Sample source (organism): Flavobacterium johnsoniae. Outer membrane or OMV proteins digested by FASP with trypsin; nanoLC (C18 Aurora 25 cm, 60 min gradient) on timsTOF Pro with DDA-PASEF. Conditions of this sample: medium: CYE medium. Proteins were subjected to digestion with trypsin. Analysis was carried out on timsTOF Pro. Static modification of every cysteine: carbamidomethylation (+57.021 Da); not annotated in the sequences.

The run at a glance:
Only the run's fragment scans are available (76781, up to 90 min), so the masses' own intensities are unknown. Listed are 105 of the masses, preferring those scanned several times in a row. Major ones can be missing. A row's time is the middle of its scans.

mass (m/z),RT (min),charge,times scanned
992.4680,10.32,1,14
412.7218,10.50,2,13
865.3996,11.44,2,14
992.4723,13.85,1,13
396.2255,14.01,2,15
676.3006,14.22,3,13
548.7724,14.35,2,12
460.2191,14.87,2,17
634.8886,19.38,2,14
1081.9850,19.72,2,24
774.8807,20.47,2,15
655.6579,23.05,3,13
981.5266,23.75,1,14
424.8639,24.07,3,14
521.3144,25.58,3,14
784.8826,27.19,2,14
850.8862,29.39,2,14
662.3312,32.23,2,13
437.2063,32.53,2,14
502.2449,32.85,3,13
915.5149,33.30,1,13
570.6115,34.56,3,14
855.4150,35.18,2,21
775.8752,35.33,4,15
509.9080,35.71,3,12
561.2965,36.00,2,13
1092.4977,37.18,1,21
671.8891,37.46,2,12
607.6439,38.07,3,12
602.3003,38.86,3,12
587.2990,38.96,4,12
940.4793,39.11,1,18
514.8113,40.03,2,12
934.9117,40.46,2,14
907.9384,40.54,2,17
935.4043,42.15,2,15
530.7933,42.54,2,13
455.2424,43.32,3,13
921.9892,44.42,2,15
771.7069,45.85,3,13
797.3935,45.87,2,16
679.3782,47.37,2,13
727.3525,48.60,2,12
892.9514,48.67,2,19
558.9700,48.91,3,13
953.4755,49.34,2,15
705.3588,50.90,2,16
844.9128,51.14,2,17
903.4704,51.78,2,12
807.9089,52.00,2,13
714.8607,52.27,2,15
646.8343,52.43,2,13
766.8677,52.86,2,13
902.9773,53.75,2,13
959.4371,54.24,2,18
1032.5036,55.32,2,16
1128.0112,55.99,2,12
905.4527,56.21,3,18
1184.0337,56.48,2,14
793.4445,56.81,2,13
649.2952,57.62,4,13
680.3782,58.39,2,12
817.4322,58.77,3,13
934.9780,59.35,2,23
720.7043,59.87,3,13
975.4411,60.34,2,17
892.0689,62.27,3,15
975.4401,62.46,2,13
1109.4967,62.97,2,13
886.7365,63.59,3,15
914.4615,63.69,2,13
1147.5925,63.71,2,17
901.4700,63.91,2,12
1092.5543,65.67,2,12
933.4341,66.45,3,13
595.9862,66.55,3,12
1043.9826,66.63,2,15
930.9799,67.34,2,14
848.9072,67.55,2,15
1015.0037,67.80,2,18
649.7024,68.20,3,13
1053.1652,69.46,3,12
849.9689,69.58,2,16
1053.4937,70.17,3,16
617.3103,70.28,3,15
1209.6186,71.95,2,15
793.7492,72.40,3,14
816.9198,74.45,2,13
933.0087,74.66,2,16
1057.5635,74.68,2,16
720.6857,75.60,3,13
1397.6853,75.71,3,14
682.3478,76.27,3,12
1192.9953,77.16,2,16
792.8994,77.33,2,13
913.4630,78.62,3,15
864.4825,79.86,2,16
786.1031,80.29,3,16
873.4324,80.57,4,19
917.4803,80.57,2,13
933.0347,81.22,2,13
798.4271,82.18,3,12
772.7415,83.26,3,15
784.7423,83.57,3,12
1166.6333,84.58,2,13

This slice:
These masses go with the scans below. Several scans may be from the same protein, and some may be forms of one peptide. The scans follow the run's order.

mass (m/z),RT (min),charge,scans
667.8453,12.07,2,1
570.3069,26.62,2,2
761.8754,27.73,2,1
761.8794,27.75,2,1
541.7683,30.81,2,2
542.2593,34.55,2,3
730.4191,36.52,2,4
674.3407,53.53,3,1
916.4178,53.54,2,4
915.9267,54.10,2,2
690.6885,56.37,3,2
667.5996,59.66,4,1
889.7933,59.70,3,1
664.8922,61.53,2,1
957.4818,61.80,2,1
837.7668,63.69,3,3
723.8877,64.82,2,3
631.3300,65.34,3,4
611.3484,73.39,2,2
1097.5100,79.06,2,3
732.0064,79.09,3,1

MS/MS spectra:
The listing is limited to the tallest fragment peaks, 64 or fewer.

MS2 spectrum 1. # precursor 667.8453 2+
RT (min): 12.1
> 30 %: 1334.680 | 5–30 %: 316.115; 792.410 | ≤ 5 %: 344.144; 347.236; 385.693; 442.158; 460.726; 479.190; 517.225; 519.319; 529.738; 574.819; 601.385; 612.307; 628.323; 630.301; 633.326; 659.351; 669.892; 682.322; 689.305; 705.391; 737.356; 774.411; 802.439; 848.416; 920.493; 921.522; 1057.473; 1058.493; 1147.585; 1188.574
Sequences that fit:
1. ADEVKSGETASLK 99%
Ion assignments:
316.115 → b3
344.144 → internal DEV
347.236 → y3
519.319 → y5
529.738 → b11-NH3^2
574.819 → y11^2
612.307 → b6-H2O
630.301 → b6
705.391 → y7
774.411 → y8-H2O
792.410 → y8
920.493 → y9
1057.473 → b11-H2O
1188.574 → b12
1334.680 → precursor

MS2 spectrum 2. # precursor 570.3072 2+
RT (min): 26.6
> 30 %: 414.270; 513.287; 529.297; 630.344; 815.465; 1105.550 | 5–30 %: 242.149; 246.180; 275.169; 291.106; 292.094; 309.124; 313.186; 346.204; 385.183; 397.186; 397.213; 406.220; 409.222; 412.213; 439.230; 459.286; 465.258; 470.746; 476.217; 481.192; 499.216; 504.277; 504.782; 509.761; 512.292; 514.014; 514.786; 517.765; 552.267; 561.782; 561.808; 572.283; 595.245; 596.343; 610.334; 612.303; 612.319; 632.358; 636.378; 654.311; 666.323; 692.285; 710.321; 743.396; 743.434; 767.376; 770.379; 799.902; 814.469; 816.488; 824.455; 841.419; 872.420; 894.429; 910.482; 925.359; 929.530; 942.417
Sequences that fit:
1. NPNALTDPAVK 99%
Ion assignments:
246.180 → y2
309.124 → b3-NH3
397.186 → b4
414.270 → y4
504.277 → y10-H2O^2
504.782 → y10-H2O^2 iso1
513.287 → y10^2
529.297 → y5
561.782 → precursor-NH3^2
630.344 → y6
743.434 → y7
814.469 → y8
894.429 → b9
910.482 → y9-H2O

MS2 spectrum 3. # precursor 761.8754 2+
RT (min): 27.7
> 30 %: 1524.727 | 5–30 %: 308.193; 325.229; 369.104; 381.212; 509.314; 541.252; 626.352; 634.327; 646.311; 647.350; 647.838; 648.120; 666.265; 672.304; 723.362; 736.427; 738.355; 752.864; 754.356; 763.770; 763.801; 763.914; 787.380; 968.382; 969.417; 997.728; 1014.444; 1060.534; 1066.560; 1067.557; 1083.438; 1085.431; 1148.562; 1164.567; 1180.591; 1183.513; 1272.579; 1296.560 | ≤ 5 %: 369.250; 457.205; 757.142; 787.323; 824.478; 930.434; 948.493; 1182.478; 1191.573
Sequences that fit:
1. NDLNGGESNIKFSK 90%
Ion assignments:
381.212 → y3
457.205 → b4
509.314 → y4
647.350 → y12^2
736.427 → y6
752.864 → precursor-H2O^2
787.323 → b8
1014.444 → b10
1066.560 → y10
1180.591 → y11
1272.579 → b12-NH3

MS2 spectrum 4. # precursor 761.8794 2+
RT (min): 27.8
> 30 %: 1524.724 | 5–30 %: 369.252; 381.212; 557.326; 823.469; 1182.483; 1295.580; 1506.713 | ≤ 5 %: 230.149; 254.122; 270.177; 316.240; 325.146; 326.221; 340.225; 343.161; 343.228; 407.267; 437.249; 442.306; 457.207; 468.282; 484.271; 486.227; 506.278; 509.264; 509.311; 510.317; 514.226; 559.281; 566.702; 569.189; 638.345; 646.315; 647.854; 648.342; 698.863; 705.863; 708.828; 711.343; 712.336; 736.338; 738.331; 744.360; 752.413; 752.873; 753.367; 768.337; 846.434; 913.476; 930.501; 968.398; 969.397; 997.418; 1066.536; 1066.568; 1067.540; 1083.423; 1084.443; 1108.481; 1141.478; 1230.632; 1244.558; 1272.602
The same precursor as scan 3 and at about the same time. Shared peaks include that scan's b4, y3, y4 and y10.
Sequences that fit:
1. NDLNGGESNIKFSK 90%
Ion assignments:
325.146 → b3-H2O
343.161 → b3
381.212 → y3
457.207 → b4
509.311 → y4
514.226 → b5
638.345 → y12-H2O^2
752.873 → precursor-H2O^2
753.367 → precursor-NH3^2
823.469 → y7
997.418 → b10-NH3
1066.568 → y10
1272.602 → b12-NH3
Probably mixed in: TKLVDDDGEDVYR/2 at m/z 762.86, with b2 230.149, y3 437.249, b4 442.306, y8 968.398, y9 1083.423, y11 1295.580

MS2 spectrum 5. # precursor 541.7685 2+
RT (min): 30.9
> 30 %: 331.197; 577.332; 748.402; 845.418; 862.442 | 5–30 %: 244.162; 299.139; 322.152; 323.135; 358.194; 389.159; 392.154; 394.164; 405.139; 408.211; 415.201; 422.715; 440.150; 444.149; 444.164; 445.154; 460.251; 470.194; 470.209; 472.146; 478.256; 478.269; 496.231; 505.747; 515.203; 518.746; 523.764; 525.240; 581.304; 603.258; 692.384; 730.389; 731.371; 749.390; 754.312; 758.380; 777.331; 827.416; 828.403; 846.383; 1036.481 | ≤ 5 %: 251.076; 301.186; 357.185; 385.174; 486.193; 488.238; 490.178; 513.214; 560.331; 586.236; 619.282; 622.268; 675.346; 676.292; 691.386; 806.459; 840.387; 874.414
Sequences that fit:
1. GYNGNVFSPK 99%
Ion assignments:
244.162 → y2
331.197 → y3
392.154 → b4
422.715 → y8-H2O^2
460.251 → y4-H2O
478.269 → y4
577.332 → y5
691.386 → y6
730.389 → y7-H2O
731.371 → y7-NH3
748.402 → y7
845.418 → y8-NH3
862.442 → y8

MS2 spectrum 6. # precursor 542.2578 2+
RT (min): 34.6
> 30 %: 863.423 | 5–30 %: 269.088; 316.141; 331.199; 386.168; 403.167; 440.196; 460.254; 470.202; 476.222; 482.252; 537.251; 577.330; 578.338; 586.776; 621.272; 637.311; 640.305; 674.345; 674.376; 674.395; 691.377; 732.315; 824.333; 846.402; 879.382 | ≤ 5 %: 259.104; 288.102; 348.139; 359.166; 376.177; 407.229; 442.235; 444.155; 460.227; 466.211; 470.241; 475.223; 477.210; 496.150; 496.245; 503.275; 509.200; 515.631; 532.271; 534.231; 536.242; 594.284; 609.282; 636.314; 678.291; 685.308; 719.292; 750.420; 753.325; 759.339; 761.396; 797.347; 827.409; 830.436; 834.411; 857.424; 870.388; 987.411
Sequences that fit:
1. GYN(+0.98)GNVFSPK 30%
Ion assignments:
331.199 → y3
386.168 → internal N(+0.98)GNV
460.254 → y4-H2O
577.330 → y5
674.345 → y6-NH3
691.377 → y6
753.325 → b7
846.402 → y8-NH3
863.423 → y8

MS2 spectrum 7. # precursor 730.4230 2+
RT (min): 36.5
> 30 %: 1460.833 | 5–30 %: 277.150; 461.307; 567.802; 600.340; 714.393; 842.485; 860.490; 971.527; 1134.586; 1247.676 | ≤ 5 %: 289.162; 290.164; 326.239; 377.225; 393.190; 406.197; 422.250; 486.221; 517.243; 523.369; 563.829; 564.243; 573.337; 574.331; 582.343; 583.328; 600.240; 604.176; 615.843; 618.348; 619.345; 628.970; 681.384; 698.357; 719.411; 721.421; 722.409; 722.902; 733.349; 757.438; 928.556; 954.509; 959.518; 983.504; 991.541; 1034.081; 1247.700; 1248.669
Sequences that fit:
1. VIIYEKNPTIGGR 99%
Ion assignments:
289.162 → y3
326.239 → b3
406.197 → internal IYE
567.802 → y10^2
582.343 → y6-H2O
583.328 → y6-NH3
600.340 → y6
618.348 → b5
714.393 → y7
721.421 → precursor-H2O^2
842.485 → y8
860.490 → b7
954.509 → y9-NH3
971.527 → y9
1134.586 → y10
1247.676 → y11
1248.669 → y11 iso1

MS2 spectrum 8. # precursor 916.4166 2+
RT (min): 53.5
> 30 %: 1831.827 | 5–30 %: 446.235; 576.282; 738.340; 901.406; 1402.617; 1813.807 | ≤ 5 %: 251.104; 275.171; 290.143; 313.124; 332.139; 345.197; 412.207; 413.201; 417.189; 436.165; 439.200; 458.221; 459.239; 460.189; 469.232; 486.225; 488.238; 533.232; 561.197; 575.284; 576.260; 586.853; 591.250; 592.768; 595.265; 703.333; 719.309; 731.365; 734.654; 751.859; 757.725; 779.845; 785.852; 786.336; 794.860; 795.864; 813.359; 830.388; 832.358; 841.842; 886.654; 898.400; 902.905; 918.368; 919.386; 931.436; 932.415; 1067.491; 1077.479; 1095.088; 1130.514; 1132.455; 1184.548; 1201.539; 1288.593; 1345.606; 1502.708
Sequences that fit:
1. GWSVGGSAQTYYEN(+0.98)GVR 90%
Ion assignments:
313.124 → b3-H2O
446.235 → y4
575.284 → y5
592.768 → y10-NH3^2
738.340 → y6
785.852 → y15-H2O^2
794.860 → y15^2
813.359 → b9-NH3
830.388 → b9
901.406 → y7
931.436 → b10
1077.479 → b11-NH3
1130.514 → y9
1201.539 → y10
1288.593 → y11
1345.606 → y12
1402.617 → y13
1831.827 → precursor

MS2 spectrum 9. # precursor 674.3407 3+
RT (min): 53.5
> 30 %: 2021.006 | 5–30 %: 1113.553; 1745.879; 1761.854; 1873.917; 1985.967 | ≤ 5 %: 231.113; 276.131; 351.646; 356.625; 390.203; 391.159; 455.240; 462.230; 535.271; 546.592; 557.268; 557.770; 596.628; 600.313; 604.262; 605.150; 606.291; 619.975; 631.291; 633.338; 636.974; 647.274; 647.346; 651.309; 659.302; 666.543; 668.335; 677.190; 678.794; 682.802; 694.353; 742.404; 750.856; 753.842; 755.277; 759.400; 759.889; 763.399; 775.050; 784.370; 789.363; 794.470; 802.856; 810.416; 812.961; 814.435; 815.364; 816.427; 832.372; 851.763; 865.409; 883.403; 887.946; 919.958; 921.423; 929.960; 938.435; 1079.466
Sequences that fit:
1. FQDFNKKPSDYYELVK 60%
Ion assignments:
276.131 → b2
391.159 → b3
557.268 → y9^2
557.770 → y9^2 iso1
668.335 → precursor-H2O^3
742.404 → y12^2
814.435 → y6
1113.553 → y9
1745.879 → y14
1873.917 → y15
2021.006 → precursor

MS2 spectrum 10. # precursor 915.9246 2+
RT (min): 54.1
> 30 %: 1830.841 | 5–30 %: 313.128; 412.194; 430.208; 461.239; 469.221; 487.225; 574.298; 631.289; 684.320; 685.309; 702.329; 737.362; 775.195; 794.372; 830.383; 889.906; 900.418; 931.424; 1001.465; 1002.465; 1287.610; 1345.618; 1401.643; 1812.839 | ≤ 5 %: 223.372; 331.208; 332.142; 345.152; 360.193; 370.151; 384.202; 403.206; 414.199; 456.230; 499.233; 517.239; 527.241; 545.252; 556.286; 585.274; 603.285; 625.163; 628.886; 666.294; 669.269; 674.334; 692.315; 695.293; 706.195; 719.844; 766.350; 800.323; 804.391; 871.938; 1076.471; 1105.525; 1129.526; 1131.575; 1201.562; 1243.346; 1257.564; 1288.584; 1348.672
Compared with scan 8, this peptide measures about 0.98 Da lighter. The peaks in common include that scan's b9 and b10. Moved by the same mass: that scan's y5 to 574.298, y6 to 737.362, y7 to 900.418, y9 to 1129.526, y11 to 1287.610.
Sequences that fit:
1. GWSVGGSAQTYYENGVR 99%
Ion assignments:
313.128 → b3-H2O
331.208 → y3
412.194 → b4-H2O
430.208 → b4
469.221 → b5-H2O
487.225 → b5
556.286 → y5-H2O
574.298 → y5
603.285 → a7
631.289 → b7
684.320 → b8-H2O
692.315 → y13-H2O^2
702.329 → b8
737.362 → y6
794.372 → y15^2
830.383 → b9
900.418 → y7
931.424 → b10
1001.465 → y8
1002.465 → y8 iso1
1076.471 → b11-H2O
1129.526 → y9
1257.564 → b12
1287.610 → y11
1401.643 → y13
1830.841 → precursor

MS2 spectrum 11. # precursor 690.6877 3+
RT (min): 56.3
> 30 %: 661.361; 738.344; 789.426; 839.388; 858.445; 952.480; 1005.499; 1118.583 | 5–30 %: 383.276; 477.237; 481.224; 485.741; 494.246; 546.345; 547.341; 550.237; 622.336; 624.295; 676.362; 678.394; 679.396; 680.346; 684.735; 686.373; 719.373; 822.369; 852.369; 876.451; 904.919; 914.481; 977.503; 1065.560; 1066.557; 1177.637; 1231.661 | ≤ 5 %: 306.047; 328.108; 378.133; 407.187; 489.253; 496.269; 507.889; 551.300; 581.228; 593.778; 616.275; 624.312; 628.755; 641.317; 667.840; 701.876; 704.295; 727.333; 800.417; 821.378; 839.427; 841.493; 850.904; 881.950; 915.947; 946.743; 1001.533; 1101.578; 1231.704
Sequences that fit:
1. RLIYDQSELITNEANYK 99%
Ion assignments:
383.276 → b3
407.187 → y3-NH3
494.246 → b8-H2O^2
546.345 → b4
624.295 → y5
641.317 → y11^2
661.361 → b5
738.344 → y6
789.426 → b6
821.378 → y7-H2O
822.369 → y7-NH3
839.388 → y7
858.445 → b7-H2O
876.451 → b7
952.480 → y8
977.503 → a8
1005.499 → b8
1065.560 → y9
1101.578 → b9-NH3
1118.583 → b9
1231.661 → b10

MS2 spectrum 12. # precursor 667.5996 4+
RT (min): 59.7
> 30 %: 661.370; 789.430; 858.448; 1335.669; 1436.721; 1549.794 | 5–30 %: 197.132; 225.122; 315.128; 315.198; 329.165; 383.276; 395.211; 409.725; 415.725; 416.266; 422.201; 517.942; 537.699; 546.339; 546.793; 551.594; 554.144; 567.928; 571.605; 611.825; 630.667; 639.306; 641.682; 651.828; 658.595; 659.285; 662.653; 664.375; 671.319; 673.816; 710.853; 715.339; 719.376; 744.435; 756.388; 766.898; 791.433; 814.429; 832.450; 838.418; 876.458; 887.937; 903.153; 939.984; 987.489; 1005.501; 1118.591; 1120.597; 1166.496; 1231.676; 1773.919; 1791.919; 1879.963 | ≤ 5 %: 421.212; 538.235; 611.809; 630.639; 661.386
Relative to scan 11, the neutral mass is about 597.33 Da heavier. Recurring here: scan 11's b3, b4, b5, b6, b7, b8, b9 and b10. Moved by the same mass, divided by the ion's charge: scan 11's y6 to 1335.669 (y11 here), y7 to 1436.721 (y12 here), y8 to 1549.794 (y13 here), y11^2 to 939.984 (y16^2 here).
Sequences that fit:
1. RLIYDQSELITNEANYKEAIQR 99%
Ion assignments:
315.128 → internal NEA
383.276 → b3
395.211 → b6^2
416.266 → y3
421.212 → internal YKE
546.339 → b4
546.793 → y9^2
661.370 → b5
744.435 → y6
766.898 → y13-NH3^2
789.430 → b6
858.448 → b7-H2O
876.458 → b7
887.937 → y15-NH3^2
939.984 → y16^2
987.489 → b8-H2O
1005.501 → b8
1118.591 → b9
1231.676 → b10
1335.669 → y11
1436.721 → y12
1549.794 → y13
1773.919 → y15-H2O
1791.919 → y15

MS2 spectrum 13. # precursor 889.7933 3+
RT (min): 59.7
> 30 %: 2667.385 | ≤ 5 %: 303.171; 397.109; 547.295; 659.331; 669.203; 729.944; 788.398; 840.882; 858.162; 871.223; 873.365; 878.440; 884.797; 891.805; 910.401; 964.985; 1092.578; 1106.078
Sequences that fit:
1. RLIYDQSELITNEANYKEAIQR 60%
Ion assignments:
659.331 → y11-H2O^2
788.398 → b13^2
1092.578 → y9
2667.385 → precursor

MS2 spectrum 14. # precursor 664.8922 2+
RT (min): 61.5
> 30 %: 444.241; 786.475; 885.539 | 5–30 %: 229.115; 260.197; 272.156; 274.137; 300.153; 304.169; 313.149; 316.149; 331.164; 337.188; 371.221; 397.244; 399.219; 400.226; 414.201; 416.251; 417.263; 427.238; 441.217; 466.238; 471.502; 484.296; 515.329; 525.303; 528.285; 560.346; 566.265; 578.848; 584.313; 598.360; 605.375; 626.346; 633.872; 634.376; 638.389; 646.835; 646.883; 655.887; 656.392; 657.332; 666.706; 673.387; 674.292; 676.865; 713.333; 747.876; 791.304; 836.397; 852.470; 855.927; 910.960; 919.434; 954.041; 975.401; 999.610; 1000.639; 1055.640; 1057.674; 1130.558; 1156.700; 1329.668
Sequences that fit:
1. TATGIVINGEIIK 99%
Ion assignments:
260.197 → y2
274.137 → b3
300.153 → internal GEI
313.149 → b4-H2O
331.164 → b4
414.201 → internal INGE
416.251 → a5
444.241 → b5
525.303 → b6-H2O
578.848 → y11^2
605.375 → y12-H2O^2
638.389 → b7-H2O
655.887 → precursor-H2O^2
656.392 → b7
673.387 → y6
786.475 → y7
885.539 → y8
1055.640 → y10
1156.700 → y11

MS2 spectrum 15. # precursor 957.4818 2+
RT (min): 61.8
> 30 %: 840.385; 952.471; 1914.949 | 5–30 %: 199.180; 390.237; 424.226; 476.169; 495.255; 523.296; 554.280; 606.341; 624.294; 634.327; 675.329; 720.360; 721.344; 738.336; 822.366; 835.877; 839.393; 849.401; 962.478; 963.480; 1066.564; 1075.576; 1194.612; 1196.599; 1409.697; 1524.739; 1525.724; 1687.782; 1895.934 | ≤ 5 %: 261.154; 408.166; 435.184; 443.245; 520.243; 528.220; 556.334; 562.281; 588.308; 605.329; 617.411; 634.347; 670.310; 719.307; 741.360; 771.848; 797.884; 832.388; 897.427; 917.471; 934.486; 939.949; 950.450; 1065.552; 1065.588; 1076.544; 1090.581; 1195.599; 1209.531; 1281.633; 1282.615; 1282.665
Compared with scan 11, this peptide measures about 156.09 Da lighter. Recurring here: that scan's y5, y6, y7, y8 and y9. Moved by the same mass: that scan's b7 to 720.360 (b6 here), b8 to 849.401 (b7 here), b9 to 962.478 (b8 here), b10 to 1075.576 (b9 here).
Sequences that fit:
1. LIYDQSELITNEANYK 99%
Ion assignments:
199.180 → a2
390.237 → b3
424.226 → y3
495.255 → y4
520.243 → internal IYDQ
624.294 → y5
720.360 → b6
738.336 → y6
822.366 → y7-NH3
832.388 → b7-NH3
835.877 → y14-NH3^2
839.393 → y7
849.401 → b7
934.486 → a8
952.471 → y8
962.478 → b8
963.480 → b8 iso1
1065.552 → y9
1075.576 → b9
1194.612 → y10
1281.633 → y11
1409.697 → y12
1524.739 → y13
1687.782 → y14

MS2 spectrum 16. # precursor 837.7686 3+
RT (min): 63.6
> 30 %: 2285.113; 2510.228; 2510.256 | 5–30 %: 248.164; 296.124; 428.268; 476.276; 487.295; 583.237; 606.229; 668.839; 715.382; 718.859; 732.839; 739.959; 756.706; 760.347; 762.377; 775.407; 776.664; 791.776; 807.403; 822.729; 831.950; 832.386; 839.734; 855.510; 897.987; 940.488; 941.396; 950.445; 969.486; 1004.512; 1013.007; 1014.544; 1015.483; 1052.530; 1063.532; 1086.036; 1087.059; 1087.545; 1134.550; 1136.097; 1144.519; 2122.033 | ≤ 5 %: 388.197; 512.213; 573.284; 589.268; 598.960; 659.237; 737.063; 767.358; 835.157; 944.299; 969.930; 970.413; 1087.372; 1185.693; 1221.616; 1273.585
Relative to scan 15, the neutral mass is about 597.33 Da heavier. Shifted by that mass: scan 15's y5 to 1221.616 (y10 here), y13 to 2122.033 (y18 here), y14 to 2285.113 (y19 here).
Sequences that fit:
1. LIYDQSELITNEANYKEAIQR 90%
Ion assignments:
487.295 → y4
718.859 → y12^2
762.377 → y19^3
775.407 → y13^2
831.950 → y14^2
832.386 → b7-NH3
1004.512 → y8-NH3
1013.007 → b17^2
1052.530 → y18-H2O^2
1134.550 → y19-NH3^2
1221.616 → y10
2122.033 → y18
2285.113 → y19

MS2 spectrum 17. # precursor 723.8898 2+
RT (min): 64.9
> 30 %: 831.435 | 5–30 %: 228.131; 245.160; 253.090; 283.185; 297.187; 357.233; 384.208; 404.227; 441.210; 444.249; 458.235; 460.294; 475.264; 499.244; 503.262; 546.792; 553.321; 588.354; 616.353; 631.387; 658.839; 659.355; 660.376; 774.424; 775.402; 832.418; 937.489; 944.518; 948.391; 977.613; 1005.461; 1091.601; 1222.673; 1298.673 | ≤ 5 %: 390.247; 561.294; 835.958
Sequences that fit:
1. LNQFLGNVSADIR 99%
Ion assignments:
228.131 → b2
503.262 → b4
561.294 → y5
588.354 → a5
616.353 → b5
658.839 → y12-NH3^2
660.376 → y6
774.424 → y7
831.435 → y8
944.518 → y9
1091.601 → y10

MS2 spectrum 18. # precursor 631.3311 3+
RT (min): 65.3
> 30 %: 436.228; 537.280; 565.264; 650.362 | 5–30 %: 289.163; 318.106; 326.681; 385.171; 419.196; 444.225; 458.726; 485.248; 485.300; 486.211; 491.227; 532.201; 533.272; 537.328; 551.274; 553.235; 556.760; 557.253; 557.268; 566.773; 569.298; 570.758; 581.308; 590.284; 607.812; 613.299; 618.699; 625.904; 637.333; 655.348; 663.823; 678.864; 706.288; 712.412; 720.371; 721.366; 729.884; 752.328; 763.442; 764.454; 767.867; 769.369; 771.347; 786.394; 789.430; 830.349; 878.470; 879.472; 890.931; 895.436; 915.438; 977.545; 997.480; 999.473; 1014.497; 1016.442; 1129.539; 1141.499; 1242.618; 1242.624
Sequences that fit:
1. LKNQNGMEVDIITFGGR 99%
Ion assignments:
289.163 → y3
419.196 → y4-NH3
436.228 → y4
485.248 → internal KNQN
537.280 → y5
556.760 → b10-NH3^2
565.264 → b10^2
581.308 → b5-NH3
613.299 → b11-NH3^2
637.333 → b6-H2O
650.362 → y6
655.348 → b6
720.371 → b13-NH3^2
763.442 → y7
769.369 → b7-NH3
786.394 → b7
878.470 → y8
915.438 → b8
977.545 → y9
997.480 → b9-NH3
1014.497 → b9
1129.539 → b10
1242.618 → b11

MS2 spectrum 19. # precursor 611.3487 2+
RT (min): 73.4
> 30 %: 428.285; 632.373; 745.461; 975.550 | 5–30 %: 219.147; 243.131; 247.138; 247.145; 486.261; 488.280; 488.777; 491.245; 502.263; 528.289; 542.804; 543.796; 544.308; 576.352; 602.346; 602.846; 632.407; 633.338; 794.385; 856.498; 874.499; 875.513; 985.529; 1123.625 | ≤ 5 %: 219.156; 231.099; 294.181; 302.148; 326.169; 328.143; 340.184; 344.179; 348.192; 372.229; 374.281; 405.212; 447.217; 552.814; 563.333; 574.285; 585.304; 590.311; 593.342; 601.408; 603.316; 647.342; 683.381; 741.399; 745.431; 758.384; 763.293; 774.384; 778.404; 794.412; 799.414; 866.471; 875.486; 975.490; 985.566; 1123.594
Sequences that fit:
1. LFSEIGMRIR 60%
Ion assignments:
348.192 → b3
590.311 → b5
602.346 → precursor-H2O^2
602.846 → precursor-H2O^2 iso1
632.373 → y5
647.342 → b6
745.461 → y6
856.498 → y7-H2O
874.499 → y7

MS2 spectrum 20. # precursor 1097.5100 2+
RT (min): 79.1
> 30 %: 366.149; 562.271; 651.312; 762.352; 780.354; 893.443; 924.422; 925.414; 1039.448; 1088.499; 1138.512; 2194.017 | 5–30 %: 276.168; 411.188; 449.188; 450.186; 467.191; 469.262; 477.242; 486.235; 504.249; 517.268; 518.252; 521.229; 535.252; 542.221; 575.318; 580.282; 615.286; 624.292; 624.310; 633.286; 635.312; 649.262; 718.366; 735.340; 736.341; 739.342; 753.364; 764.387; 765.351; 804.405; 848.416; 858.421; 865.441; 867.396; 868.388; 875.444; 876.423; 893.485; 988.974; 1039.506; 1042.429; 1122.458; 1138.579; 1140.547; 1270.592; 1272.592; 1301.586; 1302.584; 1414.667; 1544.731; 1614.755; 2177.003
Sequences that fit:
1. SMFTLAEIYVDGQDFSNTR 99%
Ion assignments:
276.168 → y2
366.149 → b3
449.188 → b4-H2O
467.191 → b4
477.242 → y4
562.271 → b5-H2O
580.282 → b5
624.310 → y5
651.312 → b6
739.342 → y6
762.352 → b7-H2O
780.354 → b7
867.396 → y7
875.444 → b8-H2O
893.443 → b8
924.422 → y8
1039.448 → y9
1088.499 → precursor-H2O^2
1138.512 → y10
1270.592 → b11
1301.586 → y11
1302.584 → y11 iso1
1414.667 → y12
1614.755 → y14
2194.017 → precursor

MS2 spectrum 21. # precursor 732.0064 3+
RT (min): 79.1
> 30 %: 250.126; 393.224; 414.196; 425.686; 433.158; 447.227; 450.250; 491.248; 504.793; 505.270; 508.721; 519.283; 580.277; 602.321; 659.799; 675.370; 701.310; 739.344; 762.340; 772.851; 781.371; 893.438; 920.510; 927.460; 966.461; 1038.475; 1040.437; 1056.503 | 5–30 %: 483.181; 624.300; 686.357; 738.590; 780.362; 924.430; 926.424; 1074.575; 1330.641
Same neutral mass as scan 20, in a different charge state and at about the same time. Shared peaks include that scan's b5, b7, b8, y5, y6 and y8.
Sequences that fit:
1. SMFTLAEIYVDGQDFSNTR 90%
Ion assignments:
425.686 → y7-NH3^2
491.248 → internal IYVD
580.277 → b5
624.300 → y5
739.344 → y6
762.340 → b7-H2O
780.362 → b7
893.438 → b8
924.430 → y8
1056.503 → b9

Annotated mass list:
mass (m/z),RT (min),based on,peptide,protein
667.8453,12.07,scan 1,ADEVKSGETASLK,Aldose 1-epimerase (A0A1M5HE80)
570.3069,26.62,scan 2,NPNALTDPAVK,RagB/SusD domain protein (A5FGD1)
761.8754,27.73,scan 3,NDLNGGESNIKFSK,RagB/SusD domain protein (A5FGD1)
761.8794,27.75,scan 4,NDLNGGESNIKFSK,RagB/SusD domain protein (A5FGD1)
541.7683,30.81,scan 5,GYNGNVFSPK,RagB/SusD domain protein (A5FGD1)
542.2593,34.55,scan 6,GYN(+0.98)GNVFSPK (only a guess),"RagB/SusD domain protein (A5FGD1), if the peptide is right"
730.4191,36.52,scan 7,VIIYEKNPTIGGR,Phytoene dehydrogenase-related protein (A5FNX2)
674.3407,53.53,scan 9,FQDFNKKPSDYYELVK (uncertain),"Phytoene dehydrogenase-related protein (A5FNX2), if the peptide is right"
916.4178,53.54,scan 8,GWSVGGSAQTYYEN(+0.98)GVR,RagB/SusD domain protein (A5FGD1)
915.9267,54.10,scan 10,GWSVGGSAQTYYENGVR,RagB/SusD domain protein (A5FGD1)
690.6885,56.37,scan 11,RLIYDQSELITNEANYK,RagB/SusD domain protein (A5FGD1)
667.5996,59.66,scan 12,RLIYDQSELITNEANYKEAIQR,RagB/SusD domain protein (A5FGD1)
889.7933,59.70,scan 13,RLIYDQSELITNEANYKEAIQR (uncertain),"RagB/SusD domain protein (A5FGD1), if the peptide is right"
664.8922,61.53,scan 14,TATGIVINGEIIK,Phytoene dehydrogenase-related protein (A5FNX2)
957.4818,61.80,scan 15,LIYDQSELITNEANYK,RagB/SusD domain protein (A5FGD1)
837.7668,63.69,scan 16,LIYDQSELITNEANYKEAIQR,RagB/SusD domain protein (A5FGD1)
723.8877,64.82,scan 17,LNQFLGNVSADIR,Phytoene dehydrogenase-related protein (A5FNX2)
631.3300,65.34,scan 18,LKNQNGMEVDIITFGGR,Aldose 1-epimerase (A0A1M5HE80)
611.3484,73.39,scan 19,LFSEIGMRIR (uncertain),"Prephenate dehydrogenase (A0A1J7BY93), if the peptide is right"
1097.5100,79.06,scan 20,SMFTLAEIYVDGQDFSNTR,RagB/SusD domain protein (A5FGD1)
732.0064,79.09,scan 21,SMFTLAEIYVDGQDFSNTR,RagB/SusD domain protein (A5FGD1)

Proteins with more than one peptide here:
- Scans 1 and 18: 2 peptides of Aldose 1-epimerase (SAMN05444388_101827, A0A1M5HE80). These scans cover residues 61-77 and 158-170 of its 392 residues.
- Scans 2, 3, 4, 5, 8, 10, 11, 12, 15, 16, 20 and 21: 9 peptides of RagB/SusD domain protein (Fjoh_2712, A5FGD1). These scans cover residues 32-61, 152-161, 270-283, 366-382 and 469-490 of its 504 residues. Scans 6 and 13 may belong here too.
- Scans 7, 14 and 17: 3 peptides of Phytoene dehydrogenase-related protein (Fjoh_0057, A5FNX2). These scans cover residues 28-40, 160-172 and 254-266 of its 488 residues. Scan 9 may belong here too.